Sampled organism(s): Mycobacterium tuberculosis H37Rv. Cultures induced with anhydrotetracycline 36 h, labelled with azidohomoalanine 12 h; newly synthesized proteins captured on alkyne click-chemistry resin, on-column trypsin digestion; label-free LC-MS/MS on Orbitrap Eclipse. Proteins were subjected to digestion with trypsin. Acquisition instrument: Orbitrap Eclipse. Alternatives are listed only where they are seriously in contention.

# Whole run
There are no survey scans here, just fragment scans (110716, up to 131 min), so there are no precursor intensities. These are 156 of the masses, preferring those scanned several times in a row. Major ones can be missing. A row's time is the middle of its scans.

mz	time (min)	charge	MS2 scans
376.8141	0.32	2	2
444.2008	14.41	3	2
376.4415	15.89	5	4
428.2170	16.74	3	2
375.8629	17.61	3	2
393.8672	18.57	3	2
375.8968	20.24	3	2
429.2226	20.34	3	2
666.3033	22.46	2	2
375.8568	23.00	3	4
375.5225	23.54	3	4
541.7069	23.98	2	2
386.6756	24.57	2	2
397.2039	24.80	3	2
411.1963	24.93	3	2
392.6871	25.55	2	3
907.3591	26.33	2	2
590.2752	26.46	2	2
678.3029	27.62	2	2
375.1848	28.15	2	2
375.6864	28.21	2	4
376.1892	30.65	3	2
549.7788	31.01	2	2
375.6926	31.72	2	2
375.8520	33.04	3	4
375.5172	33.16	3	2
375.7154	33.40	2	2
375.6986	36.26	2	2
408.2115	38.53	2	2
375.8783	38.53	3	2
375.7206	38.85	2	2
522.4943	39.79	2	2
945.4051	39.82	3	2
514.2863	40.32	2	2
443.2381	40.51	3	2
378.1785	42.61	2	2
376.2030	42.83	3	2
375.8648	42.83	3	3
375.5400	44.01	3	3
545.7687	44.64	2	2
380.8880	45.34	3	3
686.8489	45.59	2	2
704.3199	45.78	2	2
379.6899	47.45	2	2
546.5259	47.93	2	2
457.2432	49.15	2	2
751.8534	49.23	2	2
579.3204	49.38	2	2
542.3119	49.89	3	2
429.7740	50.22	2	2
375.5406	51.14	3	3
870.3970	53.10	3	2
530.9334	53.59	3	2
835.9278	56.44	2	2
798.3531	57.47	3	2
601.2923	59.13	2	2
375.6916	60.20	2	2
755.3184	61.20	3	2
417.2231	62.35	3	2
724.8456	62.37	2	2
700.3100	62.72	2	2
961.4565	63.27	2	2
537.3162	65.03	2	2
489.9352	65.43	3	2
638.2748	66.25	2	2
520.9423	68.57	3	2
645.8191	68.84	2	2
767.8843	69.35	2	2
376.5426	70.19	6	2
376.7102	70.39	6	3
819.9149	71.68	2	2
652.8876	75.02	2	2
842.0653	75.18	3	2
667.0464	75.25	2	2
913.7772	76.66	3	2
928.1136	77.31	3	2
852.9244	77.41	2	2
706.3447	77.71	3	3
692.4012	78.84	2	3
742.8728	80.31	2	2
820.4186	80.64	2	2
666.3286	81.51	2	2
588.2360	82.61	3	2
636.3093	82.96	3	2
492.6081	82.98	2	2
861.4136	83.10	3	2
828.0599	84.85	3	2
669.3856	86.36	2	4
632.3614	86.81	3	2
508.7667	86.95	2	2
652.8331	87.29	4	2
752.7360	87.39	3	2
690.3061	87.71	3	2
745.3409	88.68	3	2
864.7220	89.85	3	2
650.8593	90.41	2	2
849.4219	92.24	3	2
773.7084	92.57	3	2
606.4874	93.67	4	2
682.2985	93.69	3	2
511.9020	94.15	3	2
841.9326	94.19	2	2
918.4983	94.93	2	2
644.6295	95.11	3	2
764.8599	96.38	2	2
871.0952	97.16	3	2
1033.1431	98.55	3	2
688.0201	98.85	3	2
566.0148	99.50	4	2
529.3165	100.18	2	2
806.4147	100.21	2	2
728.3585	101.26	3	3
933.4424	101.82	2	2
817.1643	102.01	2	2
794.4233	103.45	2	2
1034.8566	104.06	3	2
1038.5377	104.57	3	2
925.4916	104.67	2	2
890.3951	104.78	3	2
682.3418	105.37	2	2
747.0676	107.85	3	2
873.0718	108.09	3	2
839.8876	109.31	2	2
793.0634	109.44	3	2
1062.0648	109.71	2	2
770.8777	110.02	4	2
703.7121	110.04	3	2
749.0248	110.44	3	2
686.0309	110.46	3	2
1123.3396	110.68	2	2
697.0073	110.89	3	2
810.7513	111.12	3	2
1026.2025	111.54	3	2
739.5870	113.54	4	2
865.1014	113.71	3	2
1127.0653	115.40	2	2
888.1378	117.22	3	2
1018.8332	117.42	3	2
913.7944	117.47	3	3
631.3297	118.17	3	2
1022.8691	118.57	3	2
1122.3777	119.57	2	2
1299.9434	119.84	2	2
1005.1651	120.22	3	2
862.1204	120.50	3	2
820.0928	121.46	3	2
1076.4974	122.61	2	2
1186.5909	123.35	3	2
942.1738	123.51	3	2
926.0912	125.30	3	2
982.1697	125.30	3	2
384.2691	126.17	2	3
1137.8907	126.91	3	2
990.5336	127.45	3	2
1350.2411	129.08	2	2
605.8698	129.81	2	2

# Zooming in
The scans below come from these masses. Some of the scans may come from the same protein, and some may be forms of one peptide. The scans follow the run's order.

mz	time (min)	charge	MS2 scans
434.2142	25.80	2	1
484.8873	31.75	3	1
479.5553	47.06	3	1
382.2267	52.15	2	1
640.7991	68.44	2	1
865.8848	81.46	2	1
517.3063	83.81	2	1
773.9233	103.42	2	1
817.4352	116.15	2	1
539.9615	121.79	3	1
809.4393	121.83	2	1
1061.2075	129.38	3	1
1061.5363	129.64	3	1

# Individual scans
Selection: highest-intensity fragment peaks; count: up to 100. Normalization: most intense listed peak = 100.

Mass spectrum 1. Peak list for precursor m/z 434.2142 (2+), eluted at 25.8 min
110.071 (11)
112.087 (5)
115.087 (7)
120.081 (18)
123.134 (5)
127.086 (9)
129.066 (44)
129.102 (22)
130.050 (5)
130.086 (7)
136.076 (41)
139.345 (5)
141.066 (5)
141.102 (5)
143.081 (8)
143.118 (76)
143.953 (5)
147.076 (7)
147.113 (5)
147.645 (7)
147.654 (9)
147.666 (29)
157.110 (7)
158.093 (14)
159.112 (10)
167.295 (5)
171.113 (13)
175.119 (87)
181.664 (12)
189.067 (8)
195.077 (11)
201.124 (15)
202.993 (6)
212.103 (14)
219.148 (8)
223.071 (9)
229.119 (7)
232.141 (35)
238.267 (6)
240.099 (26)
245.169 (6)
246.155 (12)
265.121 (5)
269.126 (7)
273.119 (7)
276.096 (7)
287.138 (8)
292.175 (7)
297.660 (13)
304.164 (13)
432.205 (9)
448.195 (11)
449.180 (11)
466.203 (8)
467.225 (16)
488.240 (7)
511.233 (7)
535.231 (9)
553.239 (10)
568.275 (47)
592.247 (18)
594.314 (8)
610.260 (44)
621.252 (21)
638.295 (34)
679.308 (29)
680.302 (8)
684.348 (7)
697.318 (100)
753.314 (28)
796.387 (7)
Proposed peptide: AVETYER - firm
Labelled peaks:
* 112.087 = immonium R-NH3
* 136.076 = immonium Y
* 143.118 = a2+
* 157.110 = y1-H2O+
* 158.093 = y1-NH3+
* 171.113 = b2+
* 175.119 = y1+
* 287.138 = y2-NH3+
* 304.164 = y2+
* 467.225 = y3+
* 568.275 = y4+
* 679.308 = y5-H2O+
* 697.318 = y5+
* 796.387 = y6+

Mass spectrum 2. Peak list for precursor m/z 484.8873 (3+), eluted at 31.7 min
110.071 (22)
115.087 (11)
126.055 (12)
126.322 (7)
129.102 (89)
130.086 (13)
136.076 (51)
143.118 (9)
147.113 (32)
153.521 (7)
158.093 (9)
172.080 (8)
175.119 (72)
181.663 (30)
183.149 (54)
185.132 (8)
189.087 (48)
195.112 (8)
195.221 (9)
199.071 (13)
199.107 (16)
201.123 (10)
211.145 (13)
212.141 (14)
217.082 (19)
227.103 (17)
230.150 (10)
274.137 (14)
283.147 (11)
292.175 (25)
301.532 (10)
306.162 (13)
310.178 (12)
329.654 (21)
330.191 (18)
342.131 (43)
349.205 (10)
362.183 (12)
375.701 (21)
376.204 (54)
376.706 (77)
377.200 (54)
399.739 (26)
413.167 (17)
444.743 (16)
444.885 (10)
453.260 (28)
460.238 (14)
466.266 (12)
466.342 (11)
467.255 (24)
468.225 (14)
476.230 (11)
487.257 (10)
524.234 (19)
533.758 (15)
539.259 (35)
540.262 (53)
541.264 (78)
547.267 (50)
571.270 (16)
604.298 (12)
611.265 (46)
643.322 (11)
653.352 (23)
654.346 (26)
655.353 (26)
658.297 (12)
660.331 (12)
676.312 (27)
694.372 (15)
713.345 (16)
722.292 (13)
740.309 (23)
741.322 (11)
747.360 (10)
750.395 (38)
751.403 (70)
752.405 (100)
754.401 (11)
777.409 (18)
Proposed peptide: TKPEDAAESM[+15.9949]AMR - firm
Labelled peaks:
* 158.093 = y1-NH3+
* 175.119 = y1+
* 212.141 = b2-H2O+
* 230.150 = b2+
* 306.162 = y2+
* 310.178 = b3-NH3+
* 377.200 = y3+
* 460.238 = y4-CH4SO+
* 524.234 = y4+
* 547.267 = y5-CH4SO+
* 571.270 = b5+
* 611.265 = y5+
* 676.312 = y12++
* 713.345 = b7+
* 722.292 = y6-H2O+
* 740.309 = y6+

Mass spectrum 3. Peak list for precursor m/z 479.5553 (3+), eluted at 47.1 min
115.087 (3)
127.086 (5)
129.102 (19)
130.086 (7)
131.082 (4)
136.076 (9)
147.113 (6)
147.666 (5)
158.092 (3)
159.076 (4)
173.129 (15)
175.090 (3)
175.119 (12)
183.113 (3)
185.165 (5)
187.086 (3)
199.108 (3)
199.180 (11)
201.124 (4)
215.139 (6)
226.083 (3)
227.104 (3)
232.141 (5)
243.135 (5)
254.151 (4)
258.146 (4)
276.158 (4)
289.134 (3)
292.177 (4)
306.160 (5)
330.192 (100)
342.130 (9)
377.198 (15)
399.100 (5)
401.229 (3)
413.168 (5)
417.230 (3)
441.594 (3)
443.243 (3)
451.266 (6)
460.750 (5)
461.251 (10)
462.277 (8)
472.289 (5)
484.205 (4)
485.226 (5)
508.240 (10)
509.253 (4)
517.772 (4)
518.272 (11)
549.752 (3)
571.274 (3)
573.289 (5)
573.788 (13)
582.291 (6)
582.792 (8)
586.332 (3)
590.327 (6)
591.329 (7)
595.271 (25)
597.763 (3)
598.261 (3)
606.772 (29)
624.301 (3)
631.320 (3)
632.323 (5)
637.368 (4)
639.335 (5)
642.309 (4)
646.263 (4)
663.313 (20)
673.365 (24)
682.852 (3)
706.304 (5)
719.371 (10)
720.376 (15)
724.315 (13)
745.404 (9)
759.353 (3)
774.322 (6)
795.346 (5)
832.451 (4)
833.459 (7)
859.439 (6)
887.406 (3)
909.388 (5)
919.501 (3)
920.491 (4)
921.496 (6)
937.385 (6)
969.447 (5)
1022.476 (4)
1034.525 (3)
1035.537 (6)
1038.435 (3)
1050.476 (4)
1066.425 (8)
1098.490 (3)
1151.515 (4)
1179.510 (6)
Relative to scan 2, this peptide measures about 16.00 Da lighter. Shared peaks include that scan's b5+, y1+, y2+ and y3+. Shifted by that mass: scan 2's y4+ to 508.240, y5+ to 595.271, y6+ to 724.315.
Proposed peptide: TKPEDAAESMAMR - good
Labelled peaks:
* 158.092 = y1-NH3+
* 175.119 = y1+
* 289.134 = y2-NH3+
* 306.160 = y2+
* 377.198 = y3+
* 508.240 = y4+
* 571.274 = b5+
* 595.271 = y5+
* 624.301 = b6-H2O+
* 642.309 = b6+
* 706.304 = y6-H2O+
* 724.315 = y6+
* 795.346 = y7+

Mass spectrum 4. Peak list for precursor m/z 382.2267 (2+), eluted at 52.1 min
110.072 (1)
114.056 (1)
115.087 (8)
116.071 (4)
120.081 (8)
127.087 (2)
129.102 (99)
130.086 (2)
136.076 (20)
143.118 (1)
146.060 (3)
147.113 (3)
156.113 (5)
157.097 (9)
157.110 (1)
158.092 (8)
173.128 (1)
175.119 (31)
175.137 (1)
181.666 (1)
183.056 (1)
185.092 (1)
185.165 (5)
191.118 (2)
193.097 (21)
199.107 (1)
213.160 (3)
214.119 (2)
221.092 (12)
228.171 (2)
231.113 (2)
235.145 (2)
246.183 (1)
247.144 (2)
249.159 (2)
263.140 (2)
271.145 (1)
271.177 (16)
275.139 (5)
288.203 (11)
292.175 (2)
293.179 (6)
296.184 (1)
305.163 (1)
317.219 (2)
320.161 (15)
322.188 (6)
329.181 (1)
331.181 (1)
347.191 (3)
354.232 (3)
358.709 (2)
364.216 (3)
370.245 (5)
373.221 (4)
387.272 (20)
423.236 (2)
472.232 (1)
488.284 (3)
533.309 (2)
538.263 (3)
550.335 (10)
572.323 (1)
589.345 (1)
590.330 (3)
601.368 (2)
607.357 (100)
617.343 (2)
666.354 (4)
Proposed peptide: GVGYVLR - firm
Labelled peaks:
* 129.102 = a2+
* 136.076 = immonium Y
* 157.097 = b2+
* 157.110 = y1-H2O+
* 158.092 = y1-NH3+
* 175.119 = y1+
* 185.165 = int. VL-CO
* 193.097 = int. GY-CO
* 213.160 = int. VL
* 214.119 = b3+
* 221.092 = int. GY
* 235.145 = int. YV-CO
* 263.140 = int. YV
* 271.177 = y2-NH3+
* 288.203 = y2+
* 320.161 = int. VGY
* 370.245 = y3-NH3+
* 373.221 = parent-H2O++
* 387.272 = y3+
* 533.309 = y4-NH3+
* 550.335 = y4+
* 590.330 = y5-NH3+
* 607.357 = y5+

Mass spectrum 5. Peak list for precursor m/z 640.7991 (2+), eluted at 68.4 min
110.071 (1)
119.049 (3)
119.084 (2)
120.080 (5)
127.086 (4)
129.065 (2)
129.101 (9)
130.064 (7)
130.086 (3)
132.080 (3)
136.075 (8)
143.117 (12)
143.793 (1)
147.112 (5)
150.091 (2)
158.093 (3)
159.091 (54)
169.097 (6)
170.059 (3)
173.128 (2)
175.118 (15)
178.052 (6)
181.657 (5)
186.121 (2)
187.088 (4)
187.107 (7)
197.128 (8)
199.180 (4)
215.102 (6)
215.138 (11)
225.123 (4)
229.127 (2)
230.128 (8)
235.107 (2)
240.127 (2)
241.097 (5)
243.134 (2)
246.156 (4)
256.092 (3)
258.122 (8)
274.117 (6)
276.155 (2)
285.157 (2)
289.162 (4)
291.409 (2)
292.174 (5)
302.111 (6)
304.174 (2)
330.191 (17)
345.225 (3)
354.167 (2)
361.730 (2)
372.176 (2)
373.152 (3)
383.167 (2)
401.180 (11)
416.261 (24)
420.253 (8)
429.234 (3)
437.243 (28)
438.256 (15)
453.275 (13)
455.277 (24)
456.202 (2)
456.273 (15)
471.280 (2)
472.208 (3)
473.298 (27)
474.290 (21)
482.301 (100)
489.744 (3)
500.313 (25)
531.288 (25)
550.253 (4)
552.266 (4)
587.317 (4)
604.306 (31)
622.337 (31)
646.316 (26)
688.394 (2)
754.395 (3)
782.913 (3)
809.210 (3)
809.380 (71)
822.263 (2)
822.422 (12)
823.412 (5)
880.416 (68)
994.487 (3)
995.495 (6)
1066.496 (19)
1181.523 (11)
Proposed peptide: VDWAYDDAVAR - firm
Labelled peaks:
* 136.075 = immonium Y
* 158.093 = y1-NH3+
* 159.091 = immonium W
* 175.118 = y1+
* 187.107 = a2+
* 215.102 = b2+
* 229.127 = y2-NH3+
* 246.156 = y2+
* 345.225 = y3+
* 373.152 = int. DWA
* 383.167 = b3-H2O+
* 401.180 = b3+
* 416.261 = y4+
* 531.288 = y5+
* 646.316 = y6+
* 809.380 = y7+
* 880.416 = y8+
* 1066.496 = y9+
* 1181.523 = y10+

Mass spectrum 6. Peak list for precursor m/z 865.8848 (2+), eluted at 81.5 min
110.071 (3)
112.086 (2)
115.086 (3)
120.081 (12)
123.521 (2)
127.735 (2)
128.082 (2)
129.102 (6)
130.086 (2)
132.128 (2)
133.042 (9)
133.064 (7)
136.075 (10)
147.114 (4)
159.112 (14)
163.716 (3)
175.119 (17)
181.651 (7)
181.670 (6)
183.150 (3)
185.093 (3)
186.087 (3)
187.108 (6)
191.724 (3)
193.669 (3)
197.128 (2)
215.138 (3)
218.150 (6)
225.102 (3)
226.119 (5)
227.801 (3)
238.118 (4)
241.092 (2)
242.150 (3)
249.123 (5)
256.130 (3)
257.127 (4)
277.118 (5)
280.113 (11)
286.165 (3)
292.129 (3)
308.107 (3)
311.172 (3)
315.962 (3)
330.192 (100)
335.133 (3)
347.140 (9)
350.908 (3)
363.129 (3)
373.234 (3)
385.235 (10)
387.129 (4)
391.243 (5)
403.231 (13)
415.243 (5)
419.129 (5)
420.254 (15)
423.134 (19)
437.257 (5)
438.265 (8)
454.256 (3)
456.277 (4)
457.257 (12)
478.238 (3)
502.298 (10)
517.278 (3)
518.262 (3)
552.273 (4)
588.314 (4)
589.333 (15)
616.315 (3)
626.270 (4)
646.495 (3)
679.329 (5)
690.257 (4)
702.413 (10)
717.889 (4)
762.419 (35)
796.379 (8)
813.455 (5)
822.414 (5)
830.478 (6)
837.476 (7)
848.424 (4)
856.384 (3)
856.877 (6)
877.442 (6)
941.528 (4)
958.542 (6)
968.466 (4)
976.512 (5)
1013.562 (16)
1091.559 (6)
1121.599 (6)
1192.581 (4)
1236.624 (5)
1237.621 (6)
Proposed peptide: FEM[+15.9949]DTDVDPIDVYR - firm
Labelled peaks:
* 112.086 = immonium R-NH3
* 120.081 = immonium F
* 136.075 = immonium Y
* 175.119 = y1+
* 249.123 = a2+
* 277.118 = b2+
* 437.257 = y3+
* 552.273 = y4+
* 762.419 = y6+
* 856.877 = parent-H2O++
* 877.442 = y7+
* 976.512 = y8+
* 1192.581 = y10+
Apparently also in the isolation window: SVC[+57.0215]FDYQQLSVGQAK (2+), giving y1+ 147.114, b2+ 187.108, y2+ 218.150, b3+ 347.140, y4+ 403.231, y5+ 502.298, y6+ 589.333, y7+ 702.413, y8+ 830.478, y10+ 1121.599, y11+ 1236.624

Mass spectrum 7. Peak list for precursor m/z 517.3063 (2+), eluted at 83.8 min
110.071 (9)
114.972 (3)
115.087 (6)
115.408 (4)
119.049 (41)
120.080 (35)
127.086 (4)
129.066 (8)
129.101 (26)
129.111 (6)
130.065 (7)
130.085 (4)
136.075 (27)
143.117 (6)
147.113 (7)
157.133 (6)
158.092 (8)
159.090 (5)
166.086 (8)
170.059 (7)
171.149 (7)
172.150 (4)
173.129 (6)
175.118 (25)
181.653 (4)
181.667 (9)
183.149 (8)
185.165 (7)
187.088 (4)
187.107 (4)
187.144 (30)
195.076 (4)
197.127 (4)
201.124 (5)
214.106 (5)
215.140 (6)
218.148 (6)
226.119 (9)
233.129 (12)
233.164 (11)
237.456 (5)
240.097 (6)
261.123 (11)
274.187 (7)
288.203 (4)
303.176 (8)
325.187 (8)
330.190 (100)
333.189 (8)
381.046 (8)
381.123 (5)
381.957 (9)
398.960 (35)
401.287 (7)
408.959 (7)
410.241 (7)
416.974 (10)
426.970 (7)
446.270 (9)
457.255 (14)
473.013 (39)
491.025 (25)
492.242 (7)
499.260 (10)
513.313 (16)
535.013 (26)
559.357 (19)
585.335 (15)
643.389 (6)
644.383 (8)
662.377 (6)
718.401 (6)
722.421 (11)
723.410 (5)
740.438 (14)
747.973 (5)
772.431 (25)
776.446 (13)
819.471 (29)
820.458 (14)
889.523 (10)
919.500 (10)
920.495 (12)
Proposed peptide: TLPYILGTR - firm
Labelled peaks:
* 136.075 = immonium Y
* 158.092 = y1-NH3+
* 175.118 = y1+
* 187.144 = a2+
* 197.127 = b2-H2O+
* 215.140 = b2+
* 333.189 = y3+
* 410.241 = y7++
* 446.270 = y4+
* 559.357 = y5+
* 722.421 = y6+
* 740.438 = b7-H2O+
* 819.471 = y7+

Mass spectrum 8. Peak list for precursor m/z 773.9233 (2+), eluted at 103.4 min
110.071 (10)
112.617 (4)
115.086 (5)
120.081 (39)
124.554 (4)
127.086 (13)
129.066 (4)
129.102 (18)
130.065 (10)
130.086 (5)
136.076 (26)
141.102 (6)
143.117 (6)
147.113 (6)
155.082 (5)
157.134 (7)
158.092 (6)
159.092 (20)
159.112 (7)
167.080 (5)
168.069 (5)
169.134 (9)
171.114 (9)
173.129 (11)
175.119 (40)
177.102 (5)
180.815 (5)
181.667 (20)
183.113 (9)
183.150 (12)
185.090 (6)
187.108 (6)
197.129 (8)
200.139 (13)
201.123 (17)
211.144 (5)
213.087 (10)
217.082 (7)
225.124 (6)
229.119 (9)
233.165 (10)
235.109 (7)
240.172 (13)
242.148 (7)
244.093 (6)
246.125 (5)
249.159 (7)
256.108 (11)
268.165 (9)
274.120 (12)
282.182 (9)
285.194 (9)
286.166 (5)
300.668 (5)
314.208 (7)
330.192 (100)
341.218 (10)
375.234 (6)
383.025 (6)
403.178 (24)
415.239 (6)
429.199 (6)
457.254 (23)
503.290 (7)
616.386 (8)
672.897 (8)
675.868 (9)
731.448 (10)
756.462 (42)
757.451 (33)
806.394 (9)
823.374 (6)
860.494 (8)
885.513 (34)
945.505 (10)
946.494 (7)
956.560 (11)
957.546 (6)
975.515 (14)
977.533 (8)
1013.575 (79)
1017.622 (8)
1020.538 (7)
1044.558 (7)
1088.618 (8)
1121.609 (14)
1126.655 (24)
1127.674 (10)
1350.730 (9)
Proposed peptide: WSFIGAGAPTALTVR - firm
Labelled peaks:
* 120.081 = immonium F
* 158.092 = y1-NH3+
* 159.092 = immonium W
* 175.119 = y1+
* 242.148 = int. IGA
* 246.125 = a2+
* 256.108 = b2-H2O+
* 274.120 = b2+
* 314.208 = int. LTV
* 375.234 = y3+
* 403.178 = b3-H2O+
* 757.451 = y7+
* 885.513 = y9+
* 956.560 = y10+
* 1013.575 = y11+
* 1126.655 = y12+

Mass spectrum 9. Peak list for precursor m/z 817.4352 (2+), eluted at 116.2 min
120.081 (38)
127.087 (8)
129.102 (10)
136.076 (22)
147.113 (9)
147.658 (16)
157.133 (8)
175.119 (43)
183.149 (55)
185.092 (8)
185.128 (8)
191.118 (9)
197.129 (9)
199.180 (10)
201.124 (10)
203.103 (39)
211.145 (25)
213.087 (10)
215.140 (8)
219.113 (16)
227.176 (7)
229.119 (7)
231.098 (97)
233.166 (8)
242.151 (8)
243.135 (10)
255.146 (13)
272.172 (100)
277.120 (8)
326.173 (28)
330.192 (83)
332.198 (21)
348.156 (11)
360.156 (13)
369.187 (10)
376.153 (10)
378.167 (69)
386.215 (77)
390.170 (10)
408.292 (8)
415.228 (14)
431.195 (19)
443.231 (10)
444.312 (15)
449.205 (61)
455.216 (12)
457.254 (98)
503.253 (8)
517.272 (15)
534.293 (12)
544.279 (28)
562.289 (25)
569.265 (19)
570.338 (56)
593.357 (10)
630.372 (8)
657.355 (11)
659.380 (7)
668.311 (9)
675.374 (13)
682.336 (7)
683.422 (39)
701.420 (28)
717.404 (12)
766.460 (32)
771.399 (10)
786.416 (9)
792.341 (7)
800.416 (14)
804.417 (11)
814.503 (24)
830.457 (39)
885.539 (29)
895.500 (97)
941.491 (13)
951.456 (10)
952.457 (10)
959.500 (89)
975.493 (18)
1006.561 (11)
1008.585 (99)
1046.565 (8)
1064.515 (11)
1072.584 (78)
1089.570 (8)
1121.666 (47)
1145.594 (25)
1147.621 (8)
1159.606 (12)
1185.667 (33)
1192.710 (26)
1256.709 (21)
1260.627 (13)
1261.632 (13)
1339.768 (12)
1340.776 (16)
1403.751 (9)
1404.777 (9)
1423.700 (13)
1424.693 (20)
Proposed peptide: TEFALLEM[+15.9949]LIANPR - firm
Labelled peaks:
* 120.081 = immonium F
* 157.133 = int. AL-CO
* 175.119 = y1+
* 185.128 = int. AL
* 191.118 = int. FA-CO
* 199.180 = int. LL-CO
* 203.103 = a2+
* 213.087 = b2-H2O+
* 215.140 = int. LE-CO
* 219.113 = int. FA
* 227.176 = int. LL
* 231.098 = b2+
* 243.135 = int. LE
* 255.146 = y2-NH3+
* 272.172 = y2+
* 277.120 = int. EF
* 332.198 = int. FAL
* 348.156 = int. EFA
* 360.156 = b3-H2O+
* 369.187 = y3-NH3+
* 378.167 = b3+
* 386.215 = y3+
* 390.170 = int. LEM[+15.9949]
* 431.195 = b4-H2O+
* 449.205 = b4+
* 457.254 = y4+
* 503.253 = int. LLEM[+15.9949]
* 534.293 = a5+
* 544.279 = b5-H2O+
* 562.289 = b5+
* 570.338 = y5+
* 675.374 = b6+
* 683.422 = y6+
* 766.460 = y7-CH4SO+
* 804.417 = b7+
* 830.457 = y7+
* 895.500 = y8-CH4SO+
* 941.491 = y8-H2O+
* 951.456 = b8+
* 952.457 = b8+ 13C
* 959.500 = y8+
* 1008.585 = y9-CH4SO+
* 1072.584 = y9+
* 1121.666 = y10-CH4SO+
* 1159.606 = b10-H2O+
* 1185.667 = y10+
* 1192.710 = y11-CH4SO+
* 1256.709 = y11+

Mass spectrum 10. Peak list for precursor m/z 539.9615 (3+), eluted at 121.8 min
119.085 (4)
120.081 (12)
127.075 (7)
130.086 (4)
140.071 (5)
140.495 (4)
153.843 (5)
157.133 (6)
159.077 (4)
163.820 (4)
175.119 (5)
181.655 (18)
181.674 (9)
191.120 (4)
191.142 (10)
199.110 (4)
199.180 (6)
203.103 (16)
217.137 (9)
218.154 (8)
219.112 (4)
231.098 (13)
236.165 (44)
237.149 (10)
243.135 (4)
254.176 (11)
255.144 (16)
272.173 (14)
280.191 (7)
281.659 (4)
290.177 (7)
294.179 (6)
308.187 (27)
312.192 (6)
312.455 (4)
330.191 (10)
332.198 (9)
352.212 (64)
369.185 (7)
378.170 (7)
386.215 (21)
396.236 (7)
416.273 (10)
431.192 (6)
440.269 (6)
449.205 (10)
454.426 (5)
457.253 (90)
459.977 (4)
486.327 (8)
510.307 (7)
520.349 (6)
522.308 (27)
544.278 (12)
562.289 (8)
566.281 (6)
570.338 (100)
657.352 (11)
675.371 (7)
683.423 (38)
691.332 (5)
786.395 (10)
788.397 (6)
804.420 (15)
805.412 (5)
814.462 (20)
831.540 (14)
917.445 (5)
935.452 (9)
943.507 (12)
Against scan 9, this peptide measures about 15.99 Da lighter. Shared peaks include that scan's b6+, b7+, y1+, y2+, y3+, y4+, y5+ and y6+. Moved by the same mass: scan 9's b8+ to 935.452, y7+ to 814.462, y8+ to 943.507.
Proposed peptide: TEFALLEMLIANPR - firm
Labelled peaks:
* 120.081 = immonium F
* 175.119 = y1+
* 191.120 = int. FA-CO
* 203.103 = a2+
* 219.112 = int. FA
* 231.098 = b2+
* 243.135 = int. LE
* 255.144 = y2-NH3+
* 272.173 = y2+
* 332.198 = int. FAL
* 369.185 = y3-NH3+
* 378.170 = b3+
* 386.215 = y3+
* 431.192 = b4-H2O+
* 449.205 = b4+
* 457.253 = y4+
* 544.278 = b5-H2O+
* 562.289 = b5+
* 570.338 = y5+
* 675.371 = b6+
* 683.423 = y6+
* 786.395 = b7-H2O+
* 804.420 = b7+
* 814.462 = y7+
* 917.445 = b8-H2O+
* 935.452 = b8+
* 943.507 = y8+

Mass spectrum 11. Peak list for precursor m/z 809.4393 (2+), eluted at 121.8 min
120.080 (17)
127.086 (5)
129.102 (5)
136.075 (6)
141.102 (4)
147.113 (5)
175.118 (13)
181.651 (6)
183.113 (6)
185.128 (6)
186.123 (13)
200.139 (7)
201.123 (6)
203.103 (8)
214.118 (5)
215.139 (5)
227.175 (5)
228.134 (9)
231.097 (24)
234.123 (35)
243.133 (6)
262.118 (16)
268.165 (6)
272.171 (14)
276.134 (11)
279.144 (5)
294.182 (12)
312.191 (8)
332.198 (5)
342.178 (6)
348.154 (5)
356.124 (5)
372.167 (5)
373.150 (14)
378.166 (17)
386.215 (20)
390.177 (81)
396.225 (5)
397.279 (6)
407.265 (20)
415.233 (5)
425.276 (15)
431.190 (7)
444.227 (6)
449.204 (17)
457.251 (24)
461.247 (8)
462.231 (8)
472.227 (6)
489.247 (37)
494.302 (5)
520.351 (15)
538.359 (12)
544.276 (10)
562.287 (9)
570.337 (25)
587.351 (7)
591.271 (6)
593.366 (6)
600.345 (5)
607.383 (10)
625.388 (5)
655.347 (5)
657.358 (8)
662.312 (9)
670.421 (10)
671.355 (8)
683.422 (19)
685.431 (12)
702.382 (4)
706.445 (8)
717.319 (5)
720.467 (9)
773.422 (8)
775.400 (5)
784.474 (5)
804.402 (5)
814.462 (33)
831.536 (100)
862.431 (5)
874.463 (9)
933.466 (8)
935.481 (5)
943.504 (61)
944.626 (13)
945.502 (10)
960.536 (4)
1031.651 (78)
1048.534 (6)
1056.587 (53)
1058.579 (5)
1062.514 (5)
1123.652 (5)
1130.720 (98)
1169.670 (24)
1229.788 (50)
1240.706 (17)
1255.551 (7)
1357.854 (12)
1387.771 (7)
The same neutral mass as scan 10, at another charge and at about the same time. The peaks in common include that scan's y1+, y2+, y3+, y4+, y5+, y6+, y7+ and y8+.
Proposed peptide: TEFALLEMLIANPR - firm
Labelled peaks:
* 120.080 = immonium F
* 175.118 = y1+
* 203.103 = a2+
* 231.097 = b2+
* 272.171 = y2+
* 332.198 = int. FAL
* 348.154 = int. EFA
* 378.166 = b3+
* 386.215 = y3+
* 396.225 = int. IANP
* 431.190 = b4-H2O+
* 449.204 = b4+
* 457.251 = y4+
* 544.276 = b5-H2O+
* 562.287 = b5+
* 570.337 = y5+
* 657.358 = b6-H2O+
* 683.422 = y6+
* 804.402 = b7+
* 814.462 = y7+
* 943.504 = y8+
* 1048.534 = b9+
* 1056.587 = y9+
* 1169.670 = y10+
* 1240.706 = y11+
* 1387.771 = y12+
Apparently also in the isolation window: NFQVVSIPTLILFK (2+), giving y1+ 147.113, b2+ 262.118, y2+ 294.182, b3+ 390.177, y3+ 407.265, b4+ 489.247, y4+ 520.351, y7+ 831.536, y9+ 1031.651, y10+ 1130.720, y11+ 1229.788

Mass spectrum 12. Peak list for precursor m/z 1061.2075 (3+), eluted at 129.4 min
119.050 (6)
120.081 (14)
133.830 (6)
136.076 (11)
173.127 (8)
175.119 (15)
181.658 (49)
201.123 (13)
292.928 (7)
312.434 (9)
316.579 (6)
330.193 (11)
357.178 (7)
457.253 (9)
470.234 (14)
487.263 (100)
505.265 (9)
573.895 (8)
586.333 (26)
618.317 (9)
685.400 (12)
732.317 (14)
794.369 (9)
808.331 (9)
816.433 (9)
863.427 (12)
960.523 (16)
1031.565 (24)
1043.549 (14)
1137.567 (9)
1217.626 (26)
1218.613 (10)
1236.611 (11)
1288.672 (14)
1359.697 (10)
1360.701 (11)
Proposed peptide: TVEEYGAIVEYLVDQIAAGEAFQVVPSQR - good
Labelled peaks:
* 120.081 = immonium F
* 136.076 = immonium Y
* 173.127 = a2+
* 175.119 = y1+
* 201.123 = b2+
* 357.178 = int. DQI
* 470.234 = y4-NH3+
* 487.263 = y4+
* 505.265 = int. IVEY
* 586.333 = y5+
* 685.400 = y6+
* 732.317 = b7-H2O+
* 863.427 = b8+
* 960.523 = y8+
* 1031.565 = y9+
* 1217.626 = y11+
* 1288.672 = y12+
* 1359.697 = y13+
* 1360.701 = y13+ 13C

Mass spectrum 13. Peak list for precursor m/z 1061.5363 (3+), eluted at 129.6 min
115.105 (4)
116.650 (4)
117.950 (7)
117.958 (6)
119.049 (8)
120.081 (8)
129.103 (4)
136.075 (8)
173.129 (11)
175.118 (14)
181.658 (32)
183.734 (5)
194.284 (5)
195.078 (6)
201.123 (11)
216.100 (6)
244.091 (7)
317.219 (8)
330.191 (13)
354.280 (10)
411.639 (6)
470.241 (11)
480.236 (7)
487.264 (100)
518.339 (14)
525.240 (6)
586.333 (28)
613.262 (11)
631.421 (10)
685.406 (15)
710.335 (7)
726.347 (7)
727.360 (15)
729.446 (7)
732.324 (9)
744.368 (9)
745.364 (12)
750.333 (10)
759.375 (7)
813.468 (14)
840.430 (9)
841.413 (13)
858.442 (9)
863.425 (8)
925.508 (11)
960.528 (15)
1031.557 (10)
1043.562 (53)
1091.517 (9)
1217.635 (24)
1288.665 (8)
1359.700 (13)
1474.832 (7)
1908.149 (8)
Proposed peptide: TVEEYGAIVEYLVDQIAAGEAFQVVPSQR via the M+1 peak - tentative; alternatively TVEEYGAIVEYLVDQ[+0.9840]IAAGEAFQVVPSQR - tentative
Deamidation and a 13C precursor both add about 1 Da.
Labelled peaks for the leading candidate:
* 120.081 = immonium F
* 136.075 = immonium Y
* 173.129 = a2+
* 175.118 = y1+
* 201.123 = b2+
* 216.100 = int. SQ
* 470.241 = y4-NH3+
* 487.264 = y4+
* 586.333 = y5+
* 685.406 = y6+
* 732.324 = b7-H2O+
* 750.333 = b7+
* 813.468 = y7+
* 858.442 = y16++
* 863.425 = b8+
* 960.528 = y8+
* 1031.557 = y9+
* 1091.517 = b10+
* 1217.635 = y11+
* 1288.665 = y12+
* 1359.700 = y13+

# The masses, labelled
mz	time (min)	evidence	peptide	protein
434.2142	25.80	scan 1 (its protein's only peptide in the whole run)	AVETYER	vapC40 (rests on one peptide)
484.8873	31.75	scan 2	TKPEDAAESM[+15.9949]AMR	mprA
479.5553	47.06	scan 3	TKPEDAAESMAMR	mprA
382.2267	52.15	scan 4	GVGYVLR	mprA
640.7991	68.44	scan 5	VDWAYDDAVAR	trpE
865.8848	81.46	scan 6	FEM[+15.9949]DTDVDPIDVYR	trpE
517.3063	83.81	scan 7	TLPYILGTR	aftC
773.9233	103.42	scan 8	WSFIGAGAPTALTVR	trpE
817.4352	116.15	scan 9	TEFALLEM[+15.9949]LIANPR	mprA
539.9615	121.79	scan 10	TEFALLEMLIANPR	mprA
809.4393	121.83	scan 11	TEFALLEMLIANPR	mprA
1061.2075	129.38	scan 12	TVEEYGAIVEYLVDQIAAGEAFQVVPSQR	trpE
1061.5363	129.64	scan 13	TVEEYGAIVEYLVDQIAAGEAFQVVPSQR via the M+1 peak (uncertain)	trpE

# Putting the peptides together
- Scans 2, 3, 4, 9, 10 and 11: 3 peptides of Response regulator MprA (mprA, P9WGM9). These scans cover residues 121-133, 158-171 and 220-226 of its 230 residues.
- Scans 5, 6, 8, 12 and 13: 4 peptides of Anthranilate synthase component 1 (trpE, P9WFX3). These scans cover residues 66-80, 191-201 and 232-274 of its 516 residues.